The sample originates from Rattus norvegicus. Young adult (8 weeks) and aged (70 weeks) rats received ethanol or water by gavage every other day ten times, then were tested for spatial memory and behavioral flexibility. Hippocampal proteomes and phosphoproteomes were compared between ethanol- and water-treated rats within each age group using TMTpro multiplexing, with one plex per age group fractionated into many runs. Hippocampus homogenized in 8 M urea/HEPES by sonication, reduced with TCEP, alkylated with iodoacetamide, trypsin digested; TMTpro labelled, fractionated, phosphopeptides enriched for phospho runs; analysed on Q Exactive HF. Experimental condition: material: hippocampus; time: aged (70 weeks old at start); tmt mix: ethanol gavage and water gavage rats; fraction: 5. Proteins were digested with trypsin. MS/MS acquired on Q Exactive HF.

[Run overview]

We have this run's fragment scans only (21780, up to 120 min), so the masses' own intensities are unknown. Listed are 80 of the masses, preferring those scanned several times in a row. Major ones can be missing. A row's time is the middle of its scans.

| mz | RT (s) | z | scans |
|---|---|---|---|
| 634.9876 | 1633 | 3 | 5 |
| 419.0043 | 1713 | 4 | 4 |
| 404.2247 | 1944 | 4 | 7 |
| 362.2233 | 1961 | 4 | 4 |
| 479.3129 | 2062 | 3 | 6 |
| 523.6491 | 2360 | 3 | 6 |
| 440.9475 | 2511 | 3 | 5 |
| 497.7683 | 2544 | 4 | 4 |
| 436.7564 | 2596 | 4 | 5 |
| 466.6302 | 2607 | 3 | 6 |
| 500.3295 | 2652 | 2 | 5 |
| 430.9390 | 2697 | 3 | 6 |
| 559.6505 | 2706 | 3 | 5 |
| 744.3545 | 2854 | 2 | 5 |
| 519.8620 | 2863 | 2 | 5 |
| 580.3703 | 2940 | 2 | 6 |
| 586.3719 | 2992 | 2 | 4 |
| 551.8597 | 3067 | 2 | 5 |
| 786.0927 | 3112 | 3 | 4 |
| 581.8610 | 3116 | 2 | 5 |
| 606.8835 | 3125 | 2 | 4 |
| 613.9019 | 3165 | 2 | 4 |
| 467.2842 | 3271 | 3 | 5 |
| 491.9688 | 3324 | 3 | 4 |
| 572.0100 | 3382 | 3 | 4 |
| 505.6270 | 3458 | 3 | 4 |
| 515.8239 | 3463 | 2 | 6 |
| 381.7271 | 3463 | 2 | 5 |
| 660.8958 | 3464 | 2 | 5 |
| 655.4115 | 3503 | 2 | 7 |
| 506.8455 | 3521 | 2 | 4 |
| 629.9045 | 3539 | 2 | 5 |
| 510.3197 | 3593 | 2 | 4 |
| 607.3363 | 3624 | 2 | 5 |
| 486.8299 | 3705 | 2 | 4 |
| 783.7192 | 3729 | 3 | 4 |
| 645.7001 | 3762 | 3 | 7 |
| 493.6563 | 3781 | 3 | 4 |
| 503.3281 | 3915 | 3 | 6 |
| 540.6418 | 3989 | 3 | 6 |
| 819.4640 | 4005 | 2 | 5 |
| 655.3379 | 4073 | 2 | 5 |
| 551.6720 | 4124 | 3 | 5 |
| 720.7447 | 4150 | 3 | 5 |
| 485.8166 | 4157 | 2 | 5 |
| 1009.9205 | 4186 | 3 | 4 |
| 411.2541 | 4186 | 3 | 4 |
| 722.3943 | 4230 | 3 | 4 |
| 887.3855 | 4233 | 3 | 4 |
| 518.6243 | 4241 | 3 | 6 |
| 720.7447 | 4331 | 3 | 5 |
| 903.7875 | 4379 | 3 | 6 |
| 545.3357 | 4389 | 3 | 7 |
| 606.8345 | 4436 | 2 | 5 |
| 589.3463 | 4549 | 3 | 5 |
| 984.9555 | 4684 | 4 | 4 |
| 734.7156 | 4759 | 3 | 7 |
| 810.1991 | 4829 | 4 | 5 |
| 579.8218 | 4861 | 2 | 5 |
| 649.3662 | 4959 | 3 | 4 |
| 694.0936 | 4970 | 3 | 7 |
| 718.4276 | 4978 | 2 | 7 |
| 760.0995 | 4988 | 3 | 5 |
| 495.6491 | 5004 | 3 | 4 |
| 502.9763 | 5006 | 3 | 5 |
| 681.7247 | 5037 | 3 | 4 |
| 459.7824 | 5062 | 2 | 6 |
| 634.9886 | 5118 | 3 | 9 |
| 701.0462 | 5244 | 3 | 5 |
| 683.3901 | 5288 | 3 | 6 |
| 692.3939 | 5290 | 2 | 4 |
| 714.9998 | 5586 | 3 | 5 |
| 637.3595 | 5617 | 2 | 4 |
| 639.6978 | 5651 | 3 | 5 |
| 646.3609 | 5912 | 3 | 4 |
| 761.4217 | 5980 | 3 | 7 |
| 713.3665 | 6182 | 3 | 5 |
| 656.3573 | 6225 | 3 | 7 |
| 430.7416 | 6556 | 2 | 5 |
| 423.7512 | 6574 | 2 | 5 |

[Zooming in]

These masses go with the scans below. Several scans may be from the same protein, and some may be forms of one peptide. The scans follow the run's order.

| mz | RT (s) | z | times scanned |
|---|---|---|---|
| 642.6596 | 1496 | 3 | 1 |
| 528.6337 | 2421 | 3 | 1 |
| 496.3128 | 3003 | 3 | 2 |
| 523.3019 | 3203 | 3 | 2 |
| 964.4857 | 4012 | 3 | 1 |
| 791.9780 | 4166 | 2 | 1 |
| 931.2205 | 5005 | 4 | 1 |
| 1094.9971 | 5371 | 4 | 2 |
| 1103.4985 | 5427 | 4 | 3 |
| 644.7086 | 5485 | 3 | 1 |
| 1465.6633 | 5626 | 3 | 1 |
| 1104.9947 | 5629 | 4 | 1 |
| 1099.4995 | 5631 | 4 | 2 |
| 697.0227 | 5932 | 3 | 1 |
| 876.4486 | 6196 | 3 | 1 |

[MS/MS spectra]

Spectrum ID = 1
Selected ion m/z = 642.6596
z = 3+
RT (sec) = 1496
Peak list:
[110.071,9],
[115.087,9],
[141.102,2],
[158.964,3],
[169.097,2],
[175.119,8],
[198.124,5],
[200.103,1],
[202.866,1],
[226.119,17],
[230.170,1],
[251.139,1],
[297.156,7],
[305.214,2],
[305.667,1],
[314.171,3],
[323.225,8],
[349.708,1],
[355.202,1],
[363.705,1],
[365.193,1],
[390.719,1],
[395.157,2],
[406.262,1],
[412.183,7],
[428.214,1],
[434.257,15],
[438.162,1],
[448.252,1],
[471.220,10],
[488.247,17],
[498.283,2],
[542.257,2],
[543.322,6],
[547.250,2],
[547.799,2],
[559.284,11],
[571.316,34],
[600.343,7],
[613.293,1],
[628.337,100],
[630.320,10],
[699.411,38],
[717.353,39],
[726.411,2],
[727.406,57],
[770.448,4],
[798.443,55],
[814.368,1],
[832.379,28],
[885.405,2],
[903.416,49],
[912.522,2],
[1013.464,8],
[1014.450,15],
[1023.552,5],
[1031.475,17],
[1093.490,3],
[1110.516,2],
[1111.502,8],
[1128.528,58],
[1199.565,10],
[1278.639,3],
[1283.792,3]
Interpretation: [+304.2071]-EHGVAPQADSAAPSER
Match probability: 99%
Labelled peaks: [(175.119, "y1 +R"), (488.247, "y4 +PSE"), (559.284, "y5 +A"), (630.320, "y6 +A"), (717.353, "y7 +S"), (832.379, "y8 +D"), (903.416, "y9 +A"), (1031.475, "y10 +Q"), (1128.528, "y11 +P"), (1199.565, "y12 +A"), (434.257, "b1 +[+304.2071]-E"), (571.316, "b2 +H"), (628.337, "b3 +G"), (727.406, "b4 +V"), (798.443, "b5 +A"), (448.252, "b6²⁺ +P"), (1023.552, "b7 +Q"), (547.799, "b8²⁺ +A"), (471.220, "y4-NH3"), (542.257, "y5-NH3"), (613.293, "y6-NH3"), (814.368, "y8-H2O"), (885.405, "y9-H2O"), (1013.464, "y10-H2O"), (1014.450, "y10-NH3"), (1110.516, "y11-H2O"), (1111.502, "y11-NH3"), (305.667, "b3-H2O²⁺"), (355.202, "b4-H2O²⁺"), (390.719, "b5-H2O²⁺"), (1278.639, "b10-H2O"), (406.262, "a1"), (543.322, "a2"), (600.343, "a3"), (699.411, "a4"), (770.448, "a5"), (141.102, "int(AP-CO)"), (169.097, "int(AP)"), (198.124, "int(PQ-CO)"), (200.103, "int(QA)"), (226.119, "int(PQ)"), (297.156, "int(APQ)"), (365.193, "int(HGVA)"), (412.183, "int(PQAD)"), (110.071, "imm(H)"), (305.214, "intact tag")]

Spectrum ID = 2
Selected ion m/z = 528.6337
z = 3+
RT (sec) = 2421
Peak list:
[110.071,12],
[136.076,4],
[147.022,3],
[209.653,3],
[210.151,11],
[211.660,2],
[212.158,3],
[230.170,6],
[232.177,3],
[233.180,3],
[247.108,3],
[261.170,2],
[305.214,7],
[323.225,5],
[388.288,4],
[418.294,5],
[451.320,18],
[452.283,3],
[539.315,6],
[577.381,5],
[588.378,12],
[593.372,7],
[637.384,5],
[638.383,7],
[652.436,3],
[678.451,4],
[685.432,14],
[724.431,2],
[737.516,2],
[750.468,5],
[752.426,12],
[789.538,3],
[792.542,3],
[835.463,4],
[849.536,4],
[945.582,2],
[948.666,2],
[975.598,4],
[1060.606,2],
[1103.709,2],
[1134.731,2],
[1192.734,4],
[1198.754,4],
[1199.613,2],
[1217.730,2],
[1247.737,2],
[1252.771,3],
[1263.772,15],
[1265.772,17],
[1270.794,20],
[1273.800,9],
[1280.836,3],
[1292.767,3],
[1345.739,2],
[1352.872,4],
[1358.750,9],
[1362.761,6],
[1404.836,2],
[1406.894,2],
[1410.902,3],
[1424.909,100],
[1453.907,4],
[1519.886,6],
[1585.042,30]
Interpretation: [+304.2071]-FSVNM[+15.9949]PHK[+304.2071]
Match probability: 99%
Labelled peaks: [(451.320, "y1 +K[+304.2071]"), (588.378, "y2 +H"), (685.432, "y3 +P"), (452.283, "b1 +[+304.2071]-F"), (539.315, "b2 +S"), (638.383, "b3 +V"), (752.426, "b4 +N"), (835.463, "b5-CH4SO"), (724.431, "a4"), (110.071, "imm(H)"), (305.214, "intact tag")]

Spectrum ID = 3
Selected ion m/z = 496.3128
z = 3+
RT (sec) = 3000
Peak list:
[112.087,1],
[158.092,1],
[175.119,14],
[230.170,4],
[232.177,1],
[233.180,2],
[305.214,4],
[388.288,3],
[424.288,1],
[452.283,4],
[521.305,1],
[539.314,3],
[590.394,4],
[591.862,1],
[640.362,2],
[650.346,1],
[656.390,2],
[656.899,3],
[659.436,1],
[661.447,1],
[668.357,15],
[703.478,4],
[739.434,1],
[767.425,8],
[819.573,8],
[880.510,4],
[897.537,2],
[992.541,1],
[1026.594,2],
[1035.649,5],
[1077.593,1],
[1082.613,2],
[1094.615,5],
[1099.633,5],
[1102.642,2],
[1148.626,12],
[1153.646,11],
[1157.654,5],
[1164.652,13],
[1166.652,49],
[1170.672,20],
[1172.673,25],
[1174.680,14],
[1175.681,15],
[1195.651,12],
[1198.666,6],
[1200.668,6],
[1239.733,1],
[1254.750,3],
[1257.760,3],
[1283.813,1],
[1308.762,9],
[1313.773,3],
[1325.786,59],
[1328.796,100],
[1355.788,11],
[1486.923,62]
Interpretation: [+304.2071]-FSEVLK[+304.2071]R
Match probability: 90%
Labelled peaks: [(175.119, "y1 +R"), (819.573, "y4 +VLK[+304.2071]"), (1035.649, "y6 +SE"), (452.283, "b1 +[+304.2071]-F"), (539.314, "b2 +S"), (668.357, "b3 +E"), (767.425, "b4 +V"), (880.510, "b5 +L"), (158.092, "y1-NH3"), (590.394, "y2-NH3"), (703.478, "y3-NH3"), (521.305, "b2-H2O"), (650.346, "b3-H2O"), (424.288, "a1"), (640.362, "a3"), (739.434, "a4"), (1486.923, "p"), (112.087, "imm(R-NH3)"), (305.214, "intact tag")]

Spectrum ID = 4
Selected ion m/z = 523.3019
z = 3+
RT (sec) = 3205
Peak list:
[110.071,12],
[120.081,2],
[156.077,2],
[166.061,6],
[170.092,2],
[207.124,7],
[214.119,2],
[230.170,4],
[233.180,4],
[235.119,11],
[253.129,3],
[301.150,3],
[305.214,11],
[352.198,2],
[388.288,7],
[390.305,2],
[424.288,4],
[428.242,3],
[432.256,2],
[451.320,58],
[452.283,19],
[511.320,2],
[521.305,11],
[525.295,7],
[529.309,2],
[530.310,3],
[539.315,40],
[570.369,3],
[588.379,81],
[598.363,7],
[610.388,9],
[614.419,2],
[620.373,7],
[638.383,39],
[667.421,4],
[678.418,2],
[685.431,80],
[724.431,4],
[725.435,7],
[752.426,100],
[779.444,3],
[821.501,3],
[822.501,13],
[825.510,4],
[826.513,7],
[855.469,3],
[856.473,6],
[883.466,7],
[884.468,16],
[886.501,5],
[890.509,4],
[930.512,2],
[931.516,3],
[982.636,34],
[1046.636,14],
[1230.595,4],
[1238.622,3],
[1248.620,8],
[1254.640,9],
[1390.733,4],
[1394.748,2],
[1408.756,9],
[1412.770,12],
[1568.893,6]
Against scan 2, this peptide measures about 16.00 Da lighter. Recurring here: that scan's b1, b2, b3, b4, y1, y2 and y3.
Interpretation: [+304.2071]-FSVNMPHK[+304.2071]
Match probability: 99%
Labelled peaks: [(451.320, "y1 +K[+304.2071]"), (588.379, "y2 +H"), (685.431, "y3 +P"), (930.512, "y5 +NM"), (452.283, "b1 +[+304.2071]-F"), (539.315, "b2 +S"), (638.383, "b3 +V"), (752.426, "b4 +N"), (883.466, "b5 +M"), (570.369, "y2-H2O"), (667.421, "y3-H2O"), (521.305, "b2-H2O"), (620.373, "b3-H2O"), (424.288, "a1"), (511.320, "a2"), (610.388, "a3"), (724.431, "a4"), (855.469, "a5"), (207.124, "int(PH-CO)"), (214.119, "int(VN)"), (235.119, "int(PH)"), (301.150, "int(SVN)"), (110.071, "imm(H)"), (120.081, "imm(F)"), (305.214, "intact tag")]

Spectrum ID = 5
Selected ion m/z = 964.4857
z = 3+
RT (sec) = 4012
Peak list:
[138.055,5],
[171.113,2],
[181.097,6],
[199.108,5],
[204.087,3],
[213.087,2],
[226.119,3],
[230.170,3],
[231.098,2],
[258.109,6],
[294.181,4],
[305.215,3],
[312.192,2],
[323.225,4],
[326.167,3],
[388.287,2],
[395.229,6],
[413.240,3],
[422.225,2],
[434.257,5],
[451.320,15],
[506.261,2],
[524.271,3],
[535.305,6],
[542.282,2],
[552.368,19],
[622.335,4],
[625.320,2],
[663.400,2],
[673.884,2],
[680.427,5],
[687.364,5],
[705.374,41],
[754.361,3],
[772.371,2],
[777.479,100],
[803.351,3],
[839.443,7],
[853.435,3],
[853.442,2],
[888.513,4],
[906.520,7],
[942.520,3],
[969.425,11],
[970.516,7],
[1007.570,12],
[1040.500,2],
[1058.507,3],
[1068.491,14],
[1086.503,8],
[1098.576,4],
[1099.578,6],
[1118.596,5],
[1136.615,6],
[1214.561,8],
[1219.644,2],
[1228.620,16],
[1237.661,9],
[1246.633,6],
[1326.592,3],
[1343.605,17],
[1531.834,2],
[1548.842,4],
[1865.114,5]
Interpretation: [+304.2071]-ETST[+79.9663]PSVQEPTLTETEPQTK[+304.2071]
Match probability: 95%
Runners-up: [+304.2071]-ETS[+79.9663]TPSVQEPTLTETEPQTK[+304.2071] (5%)
Localization is not certain.
Labelled peaks, assuming the first: [(451.320, "y1 +K[+304.2071]"), (552.368, "y2 +T"), (680.427, "y3 +Q"), (777.479, "y4 +P"), (906.520, "y5 +E"), (1007.570, "y6 +T"), (1136.615, "y7 +E"), (1237.661, "y8 +T"), (1548.842, "y11 +PTL"), (839.443, "y12²⁺ +E"), (434.257, "b1 +[+304.2071]-E"), (535.305, "b2 +T"), (622.335, "b3 +S"), (803.351, "b4 +T[+79.9663]"), (1086.503, "b7 +PSV"), (1214.561, "b8 +Q"), (1343.605, "b9 +E"), (663.400, "y3-NH3"), (888.513, "y5-H2O"), (1118.596, "y7-H2O"), (1219.644, "y8-H2O"), (705.374, "b4-H3PO4"), (969.425, "b6-H2O"), (1068.491, "b7-H2O"), (1058.507, "a7"), (171.113, "int(PT-CO)"), (181.097, "int(PT-H2O)"), (199.108, "int(PT)"), (213.087, "int(TE-H2O)"), (226.119, "int(PQ)"), (231.098, "int(TE)"), (258.109, "int(QE)"), (294.181, "int(PTL-H2O)"), (312.192, "int(PTL)"), (413.240, "int(PTLT)"), (542.282, "int(PTLTE)"), (305.215, "intact tag")]

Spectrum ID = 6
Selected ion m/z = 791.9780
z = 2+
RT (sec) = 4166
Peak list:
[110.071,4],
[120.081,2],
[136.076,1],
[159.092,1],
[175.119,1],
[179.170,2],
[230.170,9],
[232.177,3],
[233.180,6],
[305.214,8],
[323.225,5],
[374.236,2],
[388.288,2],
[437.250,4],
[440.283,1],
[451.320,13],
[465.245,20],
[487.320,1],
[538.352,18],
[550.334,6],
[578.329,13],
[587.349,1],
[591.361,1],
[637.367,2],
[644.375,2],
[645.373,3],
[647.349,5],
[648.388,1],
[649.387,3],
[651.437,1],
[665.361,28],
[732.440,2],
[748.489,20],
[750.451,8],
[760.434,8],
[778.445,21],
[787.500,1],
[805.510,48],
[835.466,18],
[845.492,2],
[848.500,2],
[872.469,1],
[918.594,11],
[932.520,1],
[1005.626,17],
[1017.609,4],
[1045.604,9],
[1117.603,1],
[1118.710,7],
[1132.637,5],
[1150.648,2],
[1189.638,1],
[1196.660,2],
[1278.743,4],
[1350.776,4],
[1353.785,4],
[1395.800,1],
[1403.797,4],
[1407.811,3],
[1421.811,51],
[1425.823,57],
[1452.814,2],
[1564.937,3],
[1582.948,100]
Interpretation: [+304.2071]-C[+57.0215]ISIGPISK[+304.2071]
Match probability: 99%
Labelled peaks: [(451.320, "y1 +K[+304.2071]"), (538.352, "y2 +S"), (651.437, "y3 +I"), (748.489, "y4 +P"), (805.510, "y5 +G"), (918.594, "y6 +I"), (1005.626, "y7 +S"), (1118.710, "y8 +I"), (465.245, "b1 +[+304.2071]-C[+57.0215]"), (578.329, "b2 +I"), (665.361, "b3 +S"), (778.445, "b4 +I"), (835.466, "b5 +G"), (932.520, "b6 +P"), (1045.604, "b7 +I"), (1132.637, "b8 +S"), (787.500, "y5-H2O"), (647.349, "b3-H2O"), (760.434, "b4-H2O"), (437.250, "a1"), (550.334, "a2"), (637.367, "a3"), (750.451, "a4"), (1017.609, "a7"), (1582.948, "p"), (305.214, "intact tag")]

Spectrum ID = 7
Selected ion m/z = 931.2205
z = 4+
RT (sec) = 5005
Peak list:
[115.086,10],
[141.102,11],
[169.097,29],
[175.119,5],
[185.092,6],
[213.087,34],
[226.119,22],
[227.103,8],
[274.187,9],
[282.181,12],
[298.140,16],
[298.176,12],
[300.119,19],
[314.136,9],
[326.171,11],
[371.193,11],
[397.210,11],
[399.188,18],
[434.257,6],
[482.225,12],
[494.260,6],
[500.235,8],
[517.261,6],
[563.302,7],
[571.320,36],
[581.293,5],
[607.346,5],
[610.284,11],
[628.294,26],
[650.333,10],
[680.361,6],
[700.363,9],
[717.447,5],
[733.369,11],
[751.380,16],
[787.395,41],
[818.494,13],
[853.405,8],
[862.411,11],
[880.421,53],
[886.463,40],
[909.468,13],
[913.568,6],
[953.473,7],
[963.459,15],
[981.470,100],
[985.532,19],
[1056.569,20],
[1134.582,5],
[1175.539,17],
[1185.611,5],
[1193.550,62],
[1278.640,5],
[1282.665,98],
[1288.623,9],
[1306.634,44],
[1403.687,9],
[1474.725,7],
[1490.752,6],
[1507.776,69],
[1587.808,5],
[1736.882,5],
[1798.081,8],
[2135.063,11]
Interpretation: [+304.2071]-EESTETPDIPAIPSDVTQPQPEAVVSEPAEVR
Match probability: 99%
Labelled peaks: [(175.119, "y1 +R"), (274.187, "y2 +V"), (571.320, "y5 +PAE"), (700.363, "y6 +E"), (787.395, "y7 +S"), (886.463, "y8 +V"), (985.532, "y9 +V"), (1056.569, "y10 +A"), (1185.611, "y11 +E"), (1282.665, "y12 +P"), (1507.776, "y14 +PQ"), (1736.882, "y16 +TQ"), (2135.063, "y20"), (434.257, "b1 +[+304.2071]-E"), (563.302, "b2 +E"), (650.333, "b3 +S"), (751.380, "b4 +T"), (880.421, "b5 +E"), (981.470, "b6 +T"), (1193.550, "b8 +PD"), (1306.634, "b9 +I"), (1403.687, "b10 +P"), (1474.725, "b11 +A"), (1587.808, "b12 +I"), (1490.752, "y14-NH3"), (909.468, "y17-H2O²⁺"), (733.369, "b4-H2O"), (862.411, "b5-H2O"), (963.459, "b6-H2O"), (1175.539, "b8-H2O"), (1288.623, "b9-H2O"), (953.473, "a6"), (1278.640, "a9"), (141.102, "int(PA-CO)"), (169.097, "int(PA)"), (185.092, "int(PS)"), (213.087, "int(PD)"), (226.119, "int(QP)"), (227.103, "int(PE)"), (282.181, "int(IPA)"), (298.140, "int(PEA)"), (298.176, "int(IPS)"), (300.119, "int(PSD)"), (314.136, "int(TPD)"), (326.171, "int(PDI)"), (397.210, "int(DIPA)"), (399.188, "int(PSDV)"), (494.260, "int(PDIPA)"), (500.235, "int(PSDVT)"), (581.293, "int(PAIPSD)"), (607.346, "int(PDIPAI)"), (628.294, "int(PSDVTQ)")]

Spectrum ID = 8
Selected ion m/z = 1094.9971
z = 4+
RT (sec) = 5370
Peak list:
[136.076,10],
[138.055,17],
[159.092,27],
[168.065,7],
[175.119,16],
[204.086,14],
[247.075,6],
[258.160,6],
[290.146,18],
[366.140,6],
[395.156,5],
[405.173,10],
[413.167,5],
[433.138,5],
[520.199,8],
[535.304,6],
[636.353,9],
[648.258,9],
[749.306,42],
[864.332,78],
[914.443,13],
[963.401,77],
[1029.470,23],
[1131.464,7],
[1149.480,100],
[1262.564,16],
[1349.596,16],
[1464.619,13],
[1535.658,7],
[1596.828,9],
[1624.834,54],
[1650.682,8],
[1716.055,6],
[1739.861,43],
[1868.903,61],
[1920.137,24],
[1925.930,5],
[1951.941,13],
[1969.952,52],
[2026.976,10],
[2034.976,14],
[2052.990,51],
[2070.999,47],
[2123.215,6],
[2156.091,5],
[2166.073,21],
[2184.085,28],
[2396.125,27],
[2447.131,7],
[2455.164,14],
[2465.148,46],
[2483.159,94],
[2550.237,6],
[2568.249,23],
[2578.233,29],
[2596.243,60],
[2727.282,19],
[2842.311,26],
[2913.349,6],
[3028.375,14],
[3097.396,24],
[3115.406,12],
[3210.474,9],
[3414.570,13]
Interpretation: [+304.2071]-TETYDDYK[+304.2071]DET[-18.0106]TIDDSIMDADSLWVDTQDDDR
Match probability: 20%
Runners-up: [+304.2071]-TETYDDYK[+304.2071]DETT[-18.0106]IDDSIMDADSLWVDTQDDDR (20%); [+304.2071]-TETYDDYK[+304.2071]DETTIDD[-18.0106]SIMDADSLWVDTQDDDR (15%); [+304.2071]-TETYDDYK[+304.2071]DETTID[-18.0106]DSIMDADSLWVDTQDDDR (15%); none of these (30%)
Localization is not certain.
Labelled peaks, assuming the first: [(175.119, "y1 +R"), (290.146, "y2 +D"), (405.173, "y3 +D"), (520.199, "y4 +D"), (648.258, "y5 +Q"), (749.306, "y6 +T"), (864.332, "y7 +D"), (963.401, "y8 +V"), (1149.480, "y9 +W"), (1262.564, "y10 +L"), (1349.596, "y11 +S"), (1464.619, "y12 +D"), (1535.658, "y13 +A"), (1650.682, "y14 +D"), (535.304, "b2 +[+304.2071]-TE"), (636.353, "b3 +T"), (914.443, "b5 +YD"), (1029.470, "b6 +D"), (1624.834, "b8 +YK[+304.2071]"), (1739.861, "b9 +D"), (1868.903, "b10 +E"), (1951.941, "b11 +T[-18.0106]"), (2052.990, "b12 +T"), (2166.073, "b13 +I"), (2396.125, "b15 +DD"), (2483.159, "b16 +S"), (2596.243, "b17 +I"), (2727.282, "b18 +M"), (2842.311, "b19 +D"), (2913.349, "b20 +A"), (3028.375, "b21 +D"), (3115.406, "b22 +S"), (3414.570, "b24 +LW"), (1131.464, "y9-H2O"), (2034.976, "b12-H2O"), (2465.148, "b16-H2O"), (2578.233, "b17-H2O"), (3097.396, "b22-H2O"), (3210.474, "b23-H2O"), (2455.164, "a16"), (2568.249, "a17"), (247.075, "int(MD)"), (433.138, "int(MDAD)"), (136.076, "imm(Y)"), (159.092, "imm(W)")]

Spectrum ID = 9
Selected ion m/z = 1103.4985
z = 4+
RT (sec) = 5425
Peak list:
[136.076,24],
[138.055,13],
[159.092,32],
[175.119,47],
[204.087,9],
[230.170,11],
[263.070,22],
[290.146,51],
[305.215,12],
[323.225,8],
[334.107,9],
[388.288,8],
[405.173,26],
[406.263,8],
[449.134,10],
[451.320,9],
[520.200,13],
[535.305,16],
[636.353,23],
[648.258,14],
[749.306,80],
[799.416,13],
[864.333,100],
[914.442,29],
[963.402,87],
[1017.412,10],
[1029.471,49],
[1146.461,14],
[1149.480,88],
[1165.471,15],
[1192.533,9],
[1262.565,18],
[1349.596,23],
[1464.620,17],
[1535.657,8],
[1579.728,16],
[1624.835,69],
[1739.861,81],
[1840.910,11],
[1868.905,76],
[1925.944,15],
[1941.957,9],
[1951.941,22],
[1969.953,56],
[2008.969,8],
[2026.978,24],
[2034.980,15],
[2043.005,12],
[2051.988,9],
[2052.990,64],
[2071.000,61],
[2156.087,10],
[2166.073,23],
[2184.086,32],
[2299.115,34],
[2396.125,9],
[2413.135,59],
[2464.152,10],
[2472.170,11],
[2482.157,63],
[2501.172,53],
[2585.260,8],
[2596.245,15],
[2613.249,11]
Interpretation: [+304.2071]-TETYDDYK[+304.2071]DETTIDDSIM[+15.9949]DADSLWVDTQDDDR
Match probability: 99%
Labelled peaks: [(175.119, "y1 +R"), (290.146, "y2 +D"), (405.173, "y3 +D"), (520.200, "y4 +D"), (648.258, "y5 +Q"), (749.306, "y6 +T"), (864.333, "y7 +D"), (963.402, "y8 +V"), (1149.480, "y9 +W"), (1262.565, "y10 +L"), (1349.596, "y11 +S"), (1464.620, "y12 +D"), (1535.657, "y13 +A"), (406.263, "b1 +[+304.2071]-T"), (535.305, "b2 +E"), (636.353, "b3 +T"), (799.416, "b4 +Y"), (914.442, "b5 +D"), (1029.471, "b6 +D"), (1192.533, "b7 +Y"), (1624.835, "b8 +K[+304.2071]"), (1739.861, "b9 +D"), (1868.905, "b10 +E"), (1969.953, "b11 +T"), (2071.000, "b12 +T"), (2184.086, "b13 +I"), (2299.115, "b14 +D"), (2501.172, "b16 +DS"), (1951.941, "b11-H2O"), (2052.990, "b12-H2O"), (2166.073, "b13-H2O"), (2396.125, "b15-H2O"), (2596.245, "b17-H2O"), (1840.910, "a10"), (1941.957, "a11"), (2043.005, "a12"), (2156.087, "a13"), (263.070, "int(M[+15.9949]D)"), (334.107, "int(M[+15.9949]DA)"), (449.134, "int(M[+15.9949]DAD)"), (136.076, "imm(Y)"), (159.092, "imm(W)"), (305.215, "intact tag")]

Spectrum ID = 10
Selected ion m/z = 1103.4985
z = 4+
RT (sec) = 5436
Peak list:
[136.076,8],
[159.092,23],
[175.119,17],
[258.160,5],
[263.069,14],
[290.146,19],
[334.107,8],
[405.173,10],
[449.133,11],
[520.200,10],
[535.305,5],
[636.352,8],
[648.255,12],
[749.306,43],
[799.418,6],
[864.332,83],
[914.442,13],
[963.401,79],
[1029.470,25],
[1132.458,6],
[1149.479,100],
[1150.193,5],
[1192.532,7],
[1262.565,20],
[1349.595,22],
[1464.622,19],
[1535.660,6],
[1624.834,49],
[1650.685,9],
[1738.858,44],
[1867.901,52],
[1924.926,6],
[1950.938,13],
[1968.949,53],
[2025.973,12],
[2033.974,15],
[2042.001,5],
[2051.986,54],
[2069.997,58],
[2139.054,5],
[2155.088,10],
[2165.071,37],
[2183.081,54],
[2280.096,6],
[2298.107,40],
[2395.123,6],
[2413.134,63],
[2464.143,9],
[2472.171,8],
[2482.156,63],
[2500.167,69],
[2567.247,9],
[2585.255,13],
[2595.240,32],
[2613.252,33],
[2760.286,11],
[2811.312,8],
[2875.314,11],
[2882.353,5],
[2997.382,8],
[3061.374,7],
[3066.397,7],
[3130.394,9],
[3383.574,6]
Same precursor as scan 9 and at about the same time. Recurring here: scan 9's y6, y7, y8, y9, y10, y11, y12 and y13.
Interpretation: [+304.2071]-TETYDDYK[+304.2071]DETTIDDSIM[+15.9949]DADSLWVDTQDDDR
Match probability: 99%
Labelled peaks: [(175.119, "y1 +R"), (290.146, "y2 +D"), (405.173, "y3 +D"), (520.200, "y4 +D"), (648.255, "y5 +Q"), (749.306, "y6 +T"), (864.332, "y7 +D"), (963.401, "y8 +V"), (1149.479, "y9 +W"), (1262.565, "y10 +L"), (1349.595, "y11 +S"), (1464.622, "y12 +D"), (1535.660, "y13 +A"), (1650.685, "y14 +D"), (535.305, "b2 +[+304.2071]-TE"), (636.352, "b3 +T"), (799.418, "b4 +Y"), (914.442, "b5 +D"), (1029.470, "b6 +D"), (1192.532, "b7 +Y"), (1624.834, "b8 +K[+304.2071]"), (1132.458, "y9-NH3"), (263.069, "int(M[+15.9949]D)"), (334.107, "int(M[+15.9949]DA)"), (449.133, "int(M[+15.9949]DAD)"), (136.076, "imm(Y)"), (159.092, "imm(W)")]

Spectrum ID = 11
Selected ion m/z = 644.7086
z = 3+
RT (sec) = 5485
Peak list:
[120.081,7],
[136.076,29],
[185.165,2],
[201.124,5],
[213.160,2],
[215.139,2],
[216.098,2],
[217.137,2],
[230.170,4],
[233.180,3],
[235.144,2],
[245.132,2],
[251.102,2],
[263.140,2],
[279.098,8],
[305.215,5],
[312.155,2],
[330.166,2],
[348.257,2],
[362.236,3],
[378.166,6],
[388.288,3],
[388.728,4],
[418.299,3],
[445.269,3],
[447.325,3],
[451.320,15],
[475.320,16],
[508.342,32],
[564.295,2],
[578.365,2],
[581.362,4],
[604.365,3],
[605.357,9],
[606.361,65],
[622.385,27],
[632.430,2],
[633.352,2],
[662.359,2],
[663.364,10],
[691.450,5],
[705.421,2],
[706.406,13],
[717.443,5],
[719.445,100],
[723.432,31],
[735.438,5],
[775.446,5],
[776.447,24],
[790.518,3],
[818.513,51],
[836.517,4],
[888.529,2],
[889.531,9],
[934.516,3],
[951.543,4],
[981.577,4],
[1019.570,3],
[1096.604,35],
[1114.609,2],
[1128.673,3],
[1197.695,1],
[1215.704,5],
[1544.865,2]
Interpretation: [+304.2071]-GIMLVYDITNGK[+304.2071]
Match probability: 99%
Labelled peaks: [(451.320, "y1 +K[+304.2071]"), (508.342, "y2 +G"), (622.385, "y3 +N"), (723.432, "y4 +T"), (836.517, "y5 +I"), (951.543, "y6 +D"), (1114.609, "y7 +Y"), (362.236, "b1 +[+304.2071]-G"), (475.320, "b2 +I"), (606.361, "b3 +M"), (719.445, "b4 +L"), (818.513, "b5 +V"), (981.577, "b6 +Y"), (1096.604, "b7 +D"), (605.357, "y3-NH3"), (705.421, "y4-H2O"), (706.406, "y4-NH3"), (934.516, "y6-NH3"), (447.325, "a2"), (578.365, "a3"), (691.450, "a4"), (790.518, "a5"), (185.165, "int(LV-CO)"), (213.160, "int(LV)"), (215.139, "int(IT)"), (216.098, "int(TN)"), (217.137, "int(IM-CO)"), (235.144, "int(VY-CO)"), (245.132, "int(IM)"), (251.102, "int(YD-CO)"), (263.140, "int(VY)"), (279.098, "int(YD)"), (312.155, "int(DIT-H2O)"), (330.166, "int(DIT)"), (378.166, "int(VYD)"), (136.076, "imm(Y)"), (305.215, "intact tag")]

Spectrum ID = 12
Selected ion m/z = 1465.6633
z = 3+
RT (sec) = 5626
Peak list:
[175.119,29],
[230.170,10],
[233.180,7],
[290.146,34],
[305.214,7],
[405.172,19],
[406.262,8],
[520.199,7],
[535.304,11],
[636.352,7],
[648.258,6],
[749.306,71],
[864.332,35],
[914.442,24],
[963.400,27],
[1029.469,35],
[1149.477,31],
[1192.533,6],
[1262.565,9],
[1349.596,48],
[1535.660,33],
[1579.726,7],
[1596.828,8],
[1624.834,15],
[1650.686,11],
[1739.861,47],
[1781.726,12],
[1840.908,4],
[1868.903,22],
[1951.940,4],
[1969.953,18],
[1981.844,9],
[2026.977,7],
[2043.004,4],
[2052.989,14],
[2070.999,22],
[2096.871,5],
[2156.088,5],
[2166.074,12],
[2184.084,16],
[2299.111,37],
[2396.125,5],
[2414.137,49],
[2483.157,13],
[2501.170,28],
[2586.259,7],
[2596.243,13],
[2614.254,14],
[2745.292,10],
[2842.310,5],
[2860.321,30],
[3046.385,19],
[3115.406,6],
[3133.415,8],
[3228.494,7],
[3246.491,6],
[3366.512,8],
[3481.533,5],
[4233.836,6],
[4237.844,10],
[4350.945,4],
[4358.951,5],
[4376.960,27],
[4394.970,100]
Against scan 9, the neutral mass is about 16.00 Da lighter. Shared peaks include scan 9's y5, y6, y7, y8, y9, y10, y11 and y13.
Interpretation: [+304.2071]-TETYDDYK[+304.2071]DETTIDDSIMDADSLWVDTQDDDR
Match probability: 99%
Labelled peaks: [(175.119, "y1 +R"), (290.146, "y2 +D"), (405.172, "y3 +D"), (520.199, "y4 +D"), (648.258, "y5 +Q"), (749.306, "y6 +T"), (864.332, "y7 +D"), (963.400, "y8 +V"), (1149.477, "y9 +W"), (1262.565, "y10 +L"), (1349.596, "y11 +S"), (1535.660, "y13 +AD"), (1650.686, "y14 +D"), (1781.726, "y15 +M"), (1981.844, "y17 +SI"), (2096.871, "y18 +D"), (3366.512, "y26"), (3481.533, "y27 +D"), (406.262, "b1 +[+304.2071]-T"), (535.304, "b2 +E"), (636.352, "b3 +T"), (914.442, "b5 +YD"), (1029.469, "b6 +D"), (1192.533, "b7 +Y"), (1624.834, "b8 +K[+304.2071]"), (1739.861, "b9 +D"), (1868.903, "b10 +E"), (1969.953, "b11 +T"), (2070.999, "b12 +T"), (2184.084, "b13 +I"), (2299.111, "b14 +D"), (2414.137, "b15 +D"), (2501.170, "b16 +S"), (2614.254, "b17 +I"), (2745.292, "b18 +M"), (2860.321, "b19 +D"), (3046.385, "b21 +AD"), (3133.415, "b22 +S"), (3246.491, "b23 +L"), (1951.940, "b11-H2O"), (2052.989, "b12-H2O"), (2166.074, "b13-H2O"), (2396.125, "b15-H2O"), (2483.157, "b16-H2O"), (2596.243, "b17-H2O"), (2842.310, "b19-H2O"), (3115.406, "b22-H2O"), (3228.494, "b23-H2O"), (1840.908, "a10"), (2043.004, "a12"), (2156.088, "a13"), (2586.259, "a17"), (4394.970, "p"), (305.214, "intact tag")]

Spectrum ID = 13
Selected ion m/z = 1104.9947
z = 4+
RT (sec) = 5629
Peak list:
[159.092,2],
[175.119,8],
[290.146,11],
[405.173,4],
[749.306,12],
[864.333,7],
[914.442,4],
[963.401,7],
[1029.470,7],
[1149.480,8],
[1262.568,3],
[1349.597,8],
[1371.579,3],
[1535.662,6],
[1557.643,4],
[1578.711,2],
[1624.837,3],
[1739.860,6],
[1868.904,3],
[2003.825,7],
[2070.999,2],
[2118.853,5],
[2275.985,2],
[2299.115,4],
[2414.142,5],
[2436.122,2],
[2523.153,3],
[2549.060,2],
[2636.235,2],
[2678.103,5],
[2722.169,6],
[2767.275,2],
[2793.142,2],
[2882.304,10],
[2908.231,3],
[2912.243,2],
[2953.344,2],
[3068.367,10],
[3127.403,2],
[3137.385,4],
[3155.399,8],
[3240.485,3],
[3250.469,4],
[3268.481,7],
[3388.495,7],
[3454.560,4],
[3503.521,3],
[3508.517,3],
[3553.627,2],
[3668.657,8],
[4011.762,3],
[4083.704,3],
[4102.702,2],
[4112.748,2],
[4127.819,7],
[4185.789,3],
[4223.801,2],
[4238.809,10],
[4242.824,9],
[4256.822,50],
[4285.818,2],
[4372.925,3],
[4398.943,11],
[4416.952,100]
Compared with scan 12, the neutral mass is about 21.98 Da heavier. Shared peaks include scan 12's y3, y6, y7, y8, y9, y10, y11 and y13. Shifted by that mass: that scan's b15 to 2436.122, b16 to 2523.153, b17 to 2636.235, b18 to 2767.275, b19 to 2882.304.
Interpretation: [+304.2071]-TETYDDYK[+304.2071]DETTIDDSIMDADSLWVDTQDDDR and a sodium ion in place of a proton (+21.982 Da), position not fixed by the fragments
Match probability: 90%
Labelled peaks: [(175.119, "y1 +R"), (290.146, "y2 +D"), (405.173, "y3 +D"), (749.306, "y6 +TQD"), (864.333, "y7 +D"), (963.401, "y8 +V"), (1149.480, "y9 +W"), (1262.568, "y10 +L"), (1349.597, "y11 +S"), (1535.662, "y13 +AD"), (2118.853, "y18"), (2549.060, "y22"), (2678.103, "y23 +E"), (2793.142, "y24 +D"), (3388.495, "y26 +YK[+304.2071]"), (3503.521, "y27 +D"), (914.442, "b5"), (1029.470, "b6 +D"), (1624.837, "b8 +YK[+304.2071]"), (1739.860, "b9 +D"), (1868.904, "b10 +E"), (2070.999, "b12 +TT"), (2299.115, "b14 +ID"), (2436.122, "b15 +D[+21.9819]"), (2523.153, "b16 +S"), (2636.235, "b17 +I"), (2767.275, "b18 +M"), (2882.304, "b19 +D"), (2953.344, "b20 +A"), (3068.367, "b21 +D"), (3155.399, "b22 +S"), (3268.481, "b23 +L"), (3454.560, "b24 +W"), (3553.627, "b25 +V"), (3668.657, "b26 +D"), (4127.819, "b30"), (4242.824, "b31 +D"), (3137.385, "b22-H2O"), (3250.469, "b23-H2O"), (3127.403, "a22"), (3240.485, "a23"), (4416.952, "p"), (159.092, "imm(W)")]

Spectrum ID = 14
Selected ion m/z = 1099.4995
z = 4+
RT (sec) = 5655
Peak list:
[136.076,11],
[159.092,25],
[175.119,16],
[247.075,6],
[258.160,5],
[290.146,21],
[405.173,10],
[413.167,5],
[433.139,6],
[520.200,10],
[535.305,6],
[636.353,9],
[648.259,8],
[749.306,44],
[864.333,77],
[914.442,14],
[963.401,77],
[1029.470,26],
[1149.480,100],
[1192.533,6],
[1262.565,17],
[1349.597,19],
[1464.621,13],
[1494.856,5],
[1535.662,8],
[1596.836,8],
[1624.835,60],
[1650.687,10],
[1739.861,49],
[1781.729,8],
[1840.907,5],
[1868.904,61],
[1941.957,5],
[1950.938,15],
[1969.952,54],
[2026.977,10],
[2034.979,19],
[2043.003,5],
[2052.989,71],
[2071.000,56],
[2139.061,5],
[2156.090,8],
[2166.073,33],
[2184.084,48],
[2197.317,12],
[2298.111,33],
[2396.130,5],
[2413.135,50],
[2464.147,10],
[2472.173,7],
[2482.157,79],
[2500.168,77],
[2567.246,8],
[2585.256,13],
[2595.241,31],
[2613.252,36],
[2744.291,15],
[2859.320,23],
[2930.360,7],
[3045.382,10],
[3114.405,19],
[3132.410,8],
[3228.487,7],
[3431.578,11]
The same neutral mass as scan 12, at another charge and at about the same time. Recurring here: that scan's y7, y8, y9, y10, y11, y13, y14 and y15.
Interpretation: [+304.2071]-TETYDDYK[+304.2071]DETTIDDSIMDADSLWVDTQDDDR
Match probability: 99%
Labelled peaks: [(175.119, "y1 +R"), (290.146, "y2 +D"), (405.173, "y3 +D"), (520.200, "y4 +D"), (648.259, "y5 +Q"), (749.306, "y6 +T"), (864.333, "y7 +D"), (963.401, "y8 +V"), (1149.480, "y9 +W"), (1262.565, "y10 +L"), (1349.597, "y11 +S"), (1464.621, "y12 +D"), (1535.662, "y13 +A"), (1650.687, "y14 +D"), (1781.729, "y15 +M"), (535.305, "b2 +[+304.2071]-TE"), (636.353, "b3 +T"), (914.442, "b5 +YD"), (1029.470, "b6 +D"), (1192.533, "b7 +Y"), (1624.835, "b8 +K[+304.2071]"), (1739.861, "b9 +D"), (1868.904, "b10 +E"), (1969.952, "b11 +T"), (2071.000, "b12 +T"), (2184.084, "b13 +I"), (2052.989, "b12-H2O"), (2166.073, "b13-H2O"), (2396.130, "b15-H2O"), (3228.487, "b23-H2O"), (1596.836, "a8"), (1840.907, "a10"), (1941.957, "a11"), (2043.003, "a12"), (2156.090, "a13"), (247.075, "int(MD)"), (433.139, "int(MDAD)"), (136.076, "imm(Y)"), (159.092, "imm(W)")]

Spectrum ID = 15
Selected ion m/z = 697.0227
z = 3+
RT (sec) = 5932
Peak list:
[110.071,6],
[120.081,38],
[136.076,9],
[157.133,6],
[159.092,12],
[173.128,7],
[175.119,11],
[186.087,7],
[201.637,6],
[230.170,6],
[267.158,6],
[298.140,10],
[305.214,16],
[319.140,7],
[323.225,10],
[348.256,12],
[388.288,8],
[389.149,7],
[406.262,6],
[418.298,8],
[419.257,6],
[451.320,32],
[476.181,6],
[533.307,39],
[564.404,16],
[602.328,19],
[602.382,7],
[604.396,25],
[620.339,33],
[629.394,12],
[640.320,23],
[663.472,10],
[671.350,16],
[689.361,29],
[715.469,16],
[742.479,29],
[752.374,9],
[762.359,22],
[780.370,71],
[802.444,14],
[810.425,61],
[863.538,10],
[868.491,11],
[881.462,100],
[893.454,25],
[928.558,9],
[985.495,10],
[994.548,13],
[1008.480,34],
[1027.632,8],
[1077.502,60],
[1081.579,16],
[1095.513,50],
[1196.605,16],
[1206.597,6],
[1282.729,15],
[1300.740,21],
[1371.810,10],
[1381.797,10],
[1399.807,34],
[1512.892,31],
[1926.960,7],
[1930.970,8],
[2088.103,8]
Interpretation: [+304.2071]-PMSC[+57.0215]LDSIALGFNFGR
Match probability: 99%
Labelled peaks: [(175.119, "y1 +R"), (640.320, "y5"), (810.425, "y7 +LG"), (881.462, "y8 +A"), (994.548, "y9 +I"), (1081.579, "y10 +S"), (1196.605, "y11 +D"), (533.307, "b2 +[+304.2071]-PM"), (620.339, "b3 +S"), (780.370, "b4 +C[+57.0215]"), (893.454, "b5 +L"), (1008.480, "b6 +D"), (1095.513, "b7 +S"), (602.328, "b3-H2O"), (762.359, "b4-H2O"), (1077.502, "b7-H2O"), (752.374, "a4"), (319.140, "int(GFN)"), (389.149, "int(C[+57.0215]LD)"), (476.181, "int(SC[+57.0215]LD)"), (120.081, "imm(F)"), (305.214, "intact tag")]

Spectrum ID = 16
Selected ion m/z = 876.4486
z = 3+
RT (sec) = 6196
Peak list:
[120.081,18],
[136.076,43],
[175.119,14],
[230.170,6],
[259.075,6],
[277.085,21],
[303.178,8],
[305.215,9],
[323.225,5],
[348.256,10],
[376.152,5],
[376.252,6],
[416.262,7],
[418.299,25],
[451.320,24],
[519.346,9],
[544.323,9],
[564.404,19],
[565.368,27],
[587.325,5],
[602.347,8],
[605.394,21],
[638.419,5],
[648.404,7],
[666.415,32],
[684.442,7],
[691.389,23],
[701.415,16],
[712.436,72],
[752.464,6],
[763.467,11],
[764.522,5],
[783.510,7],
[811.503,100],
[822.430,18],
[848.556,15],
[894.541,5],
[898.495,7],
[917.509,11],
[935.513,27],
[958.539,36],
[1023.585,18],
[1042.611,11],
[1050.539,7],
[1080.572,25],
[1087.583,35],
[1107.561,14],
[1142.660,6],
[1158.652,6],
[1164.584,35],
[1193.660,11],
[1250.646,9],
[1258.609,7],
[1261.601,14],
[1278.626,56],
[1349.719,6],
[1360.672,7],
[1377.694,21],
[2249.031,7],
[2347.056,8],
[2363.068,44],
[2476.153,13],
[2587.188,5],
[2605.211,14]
Interpretation: [+304.2071]-LFFVM[+15.9949]EYVNGGDLMFQIQR
Match probability: 99%
Labelled peaks: [(175.119, "y1 +R"), (303.178, "y2 +Q"), (416.262, "y3 +I"), (544.323, "y4 +Q"), (691.389, "y5 +F"), (822.430, "y6 +M"), (935.513, "y7 +L"), (1050.539, "y8 +D"), (1107.561, "y9 +G"), (1164.584, "y10 +G"), (1278.626, "y11 +N"), (1377.694, "y12 +V"), (418.299, "b1 +[+304.2071]-L"), (565.368, "b2 +F"), (712.436, "b3 +F"), (811.503, "b4 +V"), (958.539, "b5 +M[+15.9949]"), (1087.583, "b6 +E"), (1250.646, "b7 +Y"), (1349.719, "b8 +V"), (1261.601, "y11-NH3"), (1360.672, "y12-NH3"), (894.541, "b5-CH4SO"), (1023.585, "b6-CH4SO"), (684.442, "a3"), (783.510, "a4"), (259.075, "int(M[+15.9949]E-H2O)"), (277.085, "int(M[+15.9949]E)"), (376.152, "int(VM[+15.9949]E)"), (120.081, "imm(F)"), (136.076, "imm(Y)"), (305.215, "intact tag")]

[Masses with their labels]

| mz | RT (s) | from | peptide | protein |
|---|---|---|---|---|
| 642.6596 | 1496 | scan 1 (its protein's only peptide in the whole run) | [+304.2071]-EHGVAPQADSAAPSER | Dnajc2 (rests on one peptide) |
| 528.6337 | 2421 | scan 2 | [+304.2071]-FSVNM[+15.9949]PHK[+304.2071] | Prkce |
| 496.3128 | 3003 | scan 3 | [+304.2071]-FSEVLK[+304.2071]R | Ckb |
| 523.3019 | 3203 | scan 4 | [+304.2071]-FSVNMPHK[+304.2071] | Prkce |
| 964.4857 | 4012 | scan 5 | [+304.2071]-ETST[+79.9663]PSVQEPTLTETEPQTK[+304.2071] (site uncertain) | Map2 |
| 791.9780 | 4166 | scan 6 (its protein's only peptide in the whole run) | [+304.2071]-C[+57.0215]ISIGPISK[+304.2071] | Lss (rests on one peptide) |
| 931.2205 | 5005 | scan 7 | [+304.2071]-EESTETPDIPAIPSDVTQPQPEAVVSEPAEVR | Map2 |
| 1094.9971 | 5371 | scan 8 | [+304.2071]-TETYDDYK[+304.2071]DET[-18.0106]TIDDSIMDADSLWVDTQDDDR (only a guess) | Map2, if the peptide is right |
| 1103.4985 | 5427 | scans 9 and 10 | [+304.2071]-TETYDDYK[+304.2071]DETTIDDSIM[+15.9949]DADSLWVDTQDDDR | Map2 |
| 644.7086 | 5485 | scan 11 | [+304.2071]-GIMLVYDITNGK[+304.2071] | Rab10 |
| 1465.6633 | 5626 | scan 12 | [+304.2071]-TETYDDYK[+304.2071]DETTIDDSIMDADSLWVDTQDDDR | Map2 |
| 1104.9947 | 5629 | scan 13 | [+304.2071]-TETYDDYK[+304.2071]DETTIDDSIMDADSLWVDTQDDDR with a sodium ion in place of a proton (+21.982 Da); the site is not settled | Map2 |
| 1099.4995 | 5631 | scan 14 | [+304.2071]-TETYDDYK[+304.2071]DETTIDDSIMDADSLWVDTQDDDR | Map2 |
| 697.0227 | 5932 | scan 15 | [+304.2071]-PMSC[+57.0215]LDSIALGFNFGR | Map2 |
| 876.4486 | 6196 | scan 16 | [+304.2071]-LFFVM[+15.9949]EYVNGGDLMFQIQR | Prkce |

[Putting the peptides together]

- Scans 2, 4 and 16: 2 peptides of Protein kinase C epsilon type (Prkce, P09216). These scans cover residues 237-244 and 482-500 of its 737 residues.
- Scans 5, 7, 9, 10, 12, 13, 14 and 15: 4 peptides of Microtubule-associated protein 2 (Map2, P15146). These scans cover residues 422-441, 708-723, 1209-1240 and 1372-1403 of its 1861 residues. Scan 8 may belong here too.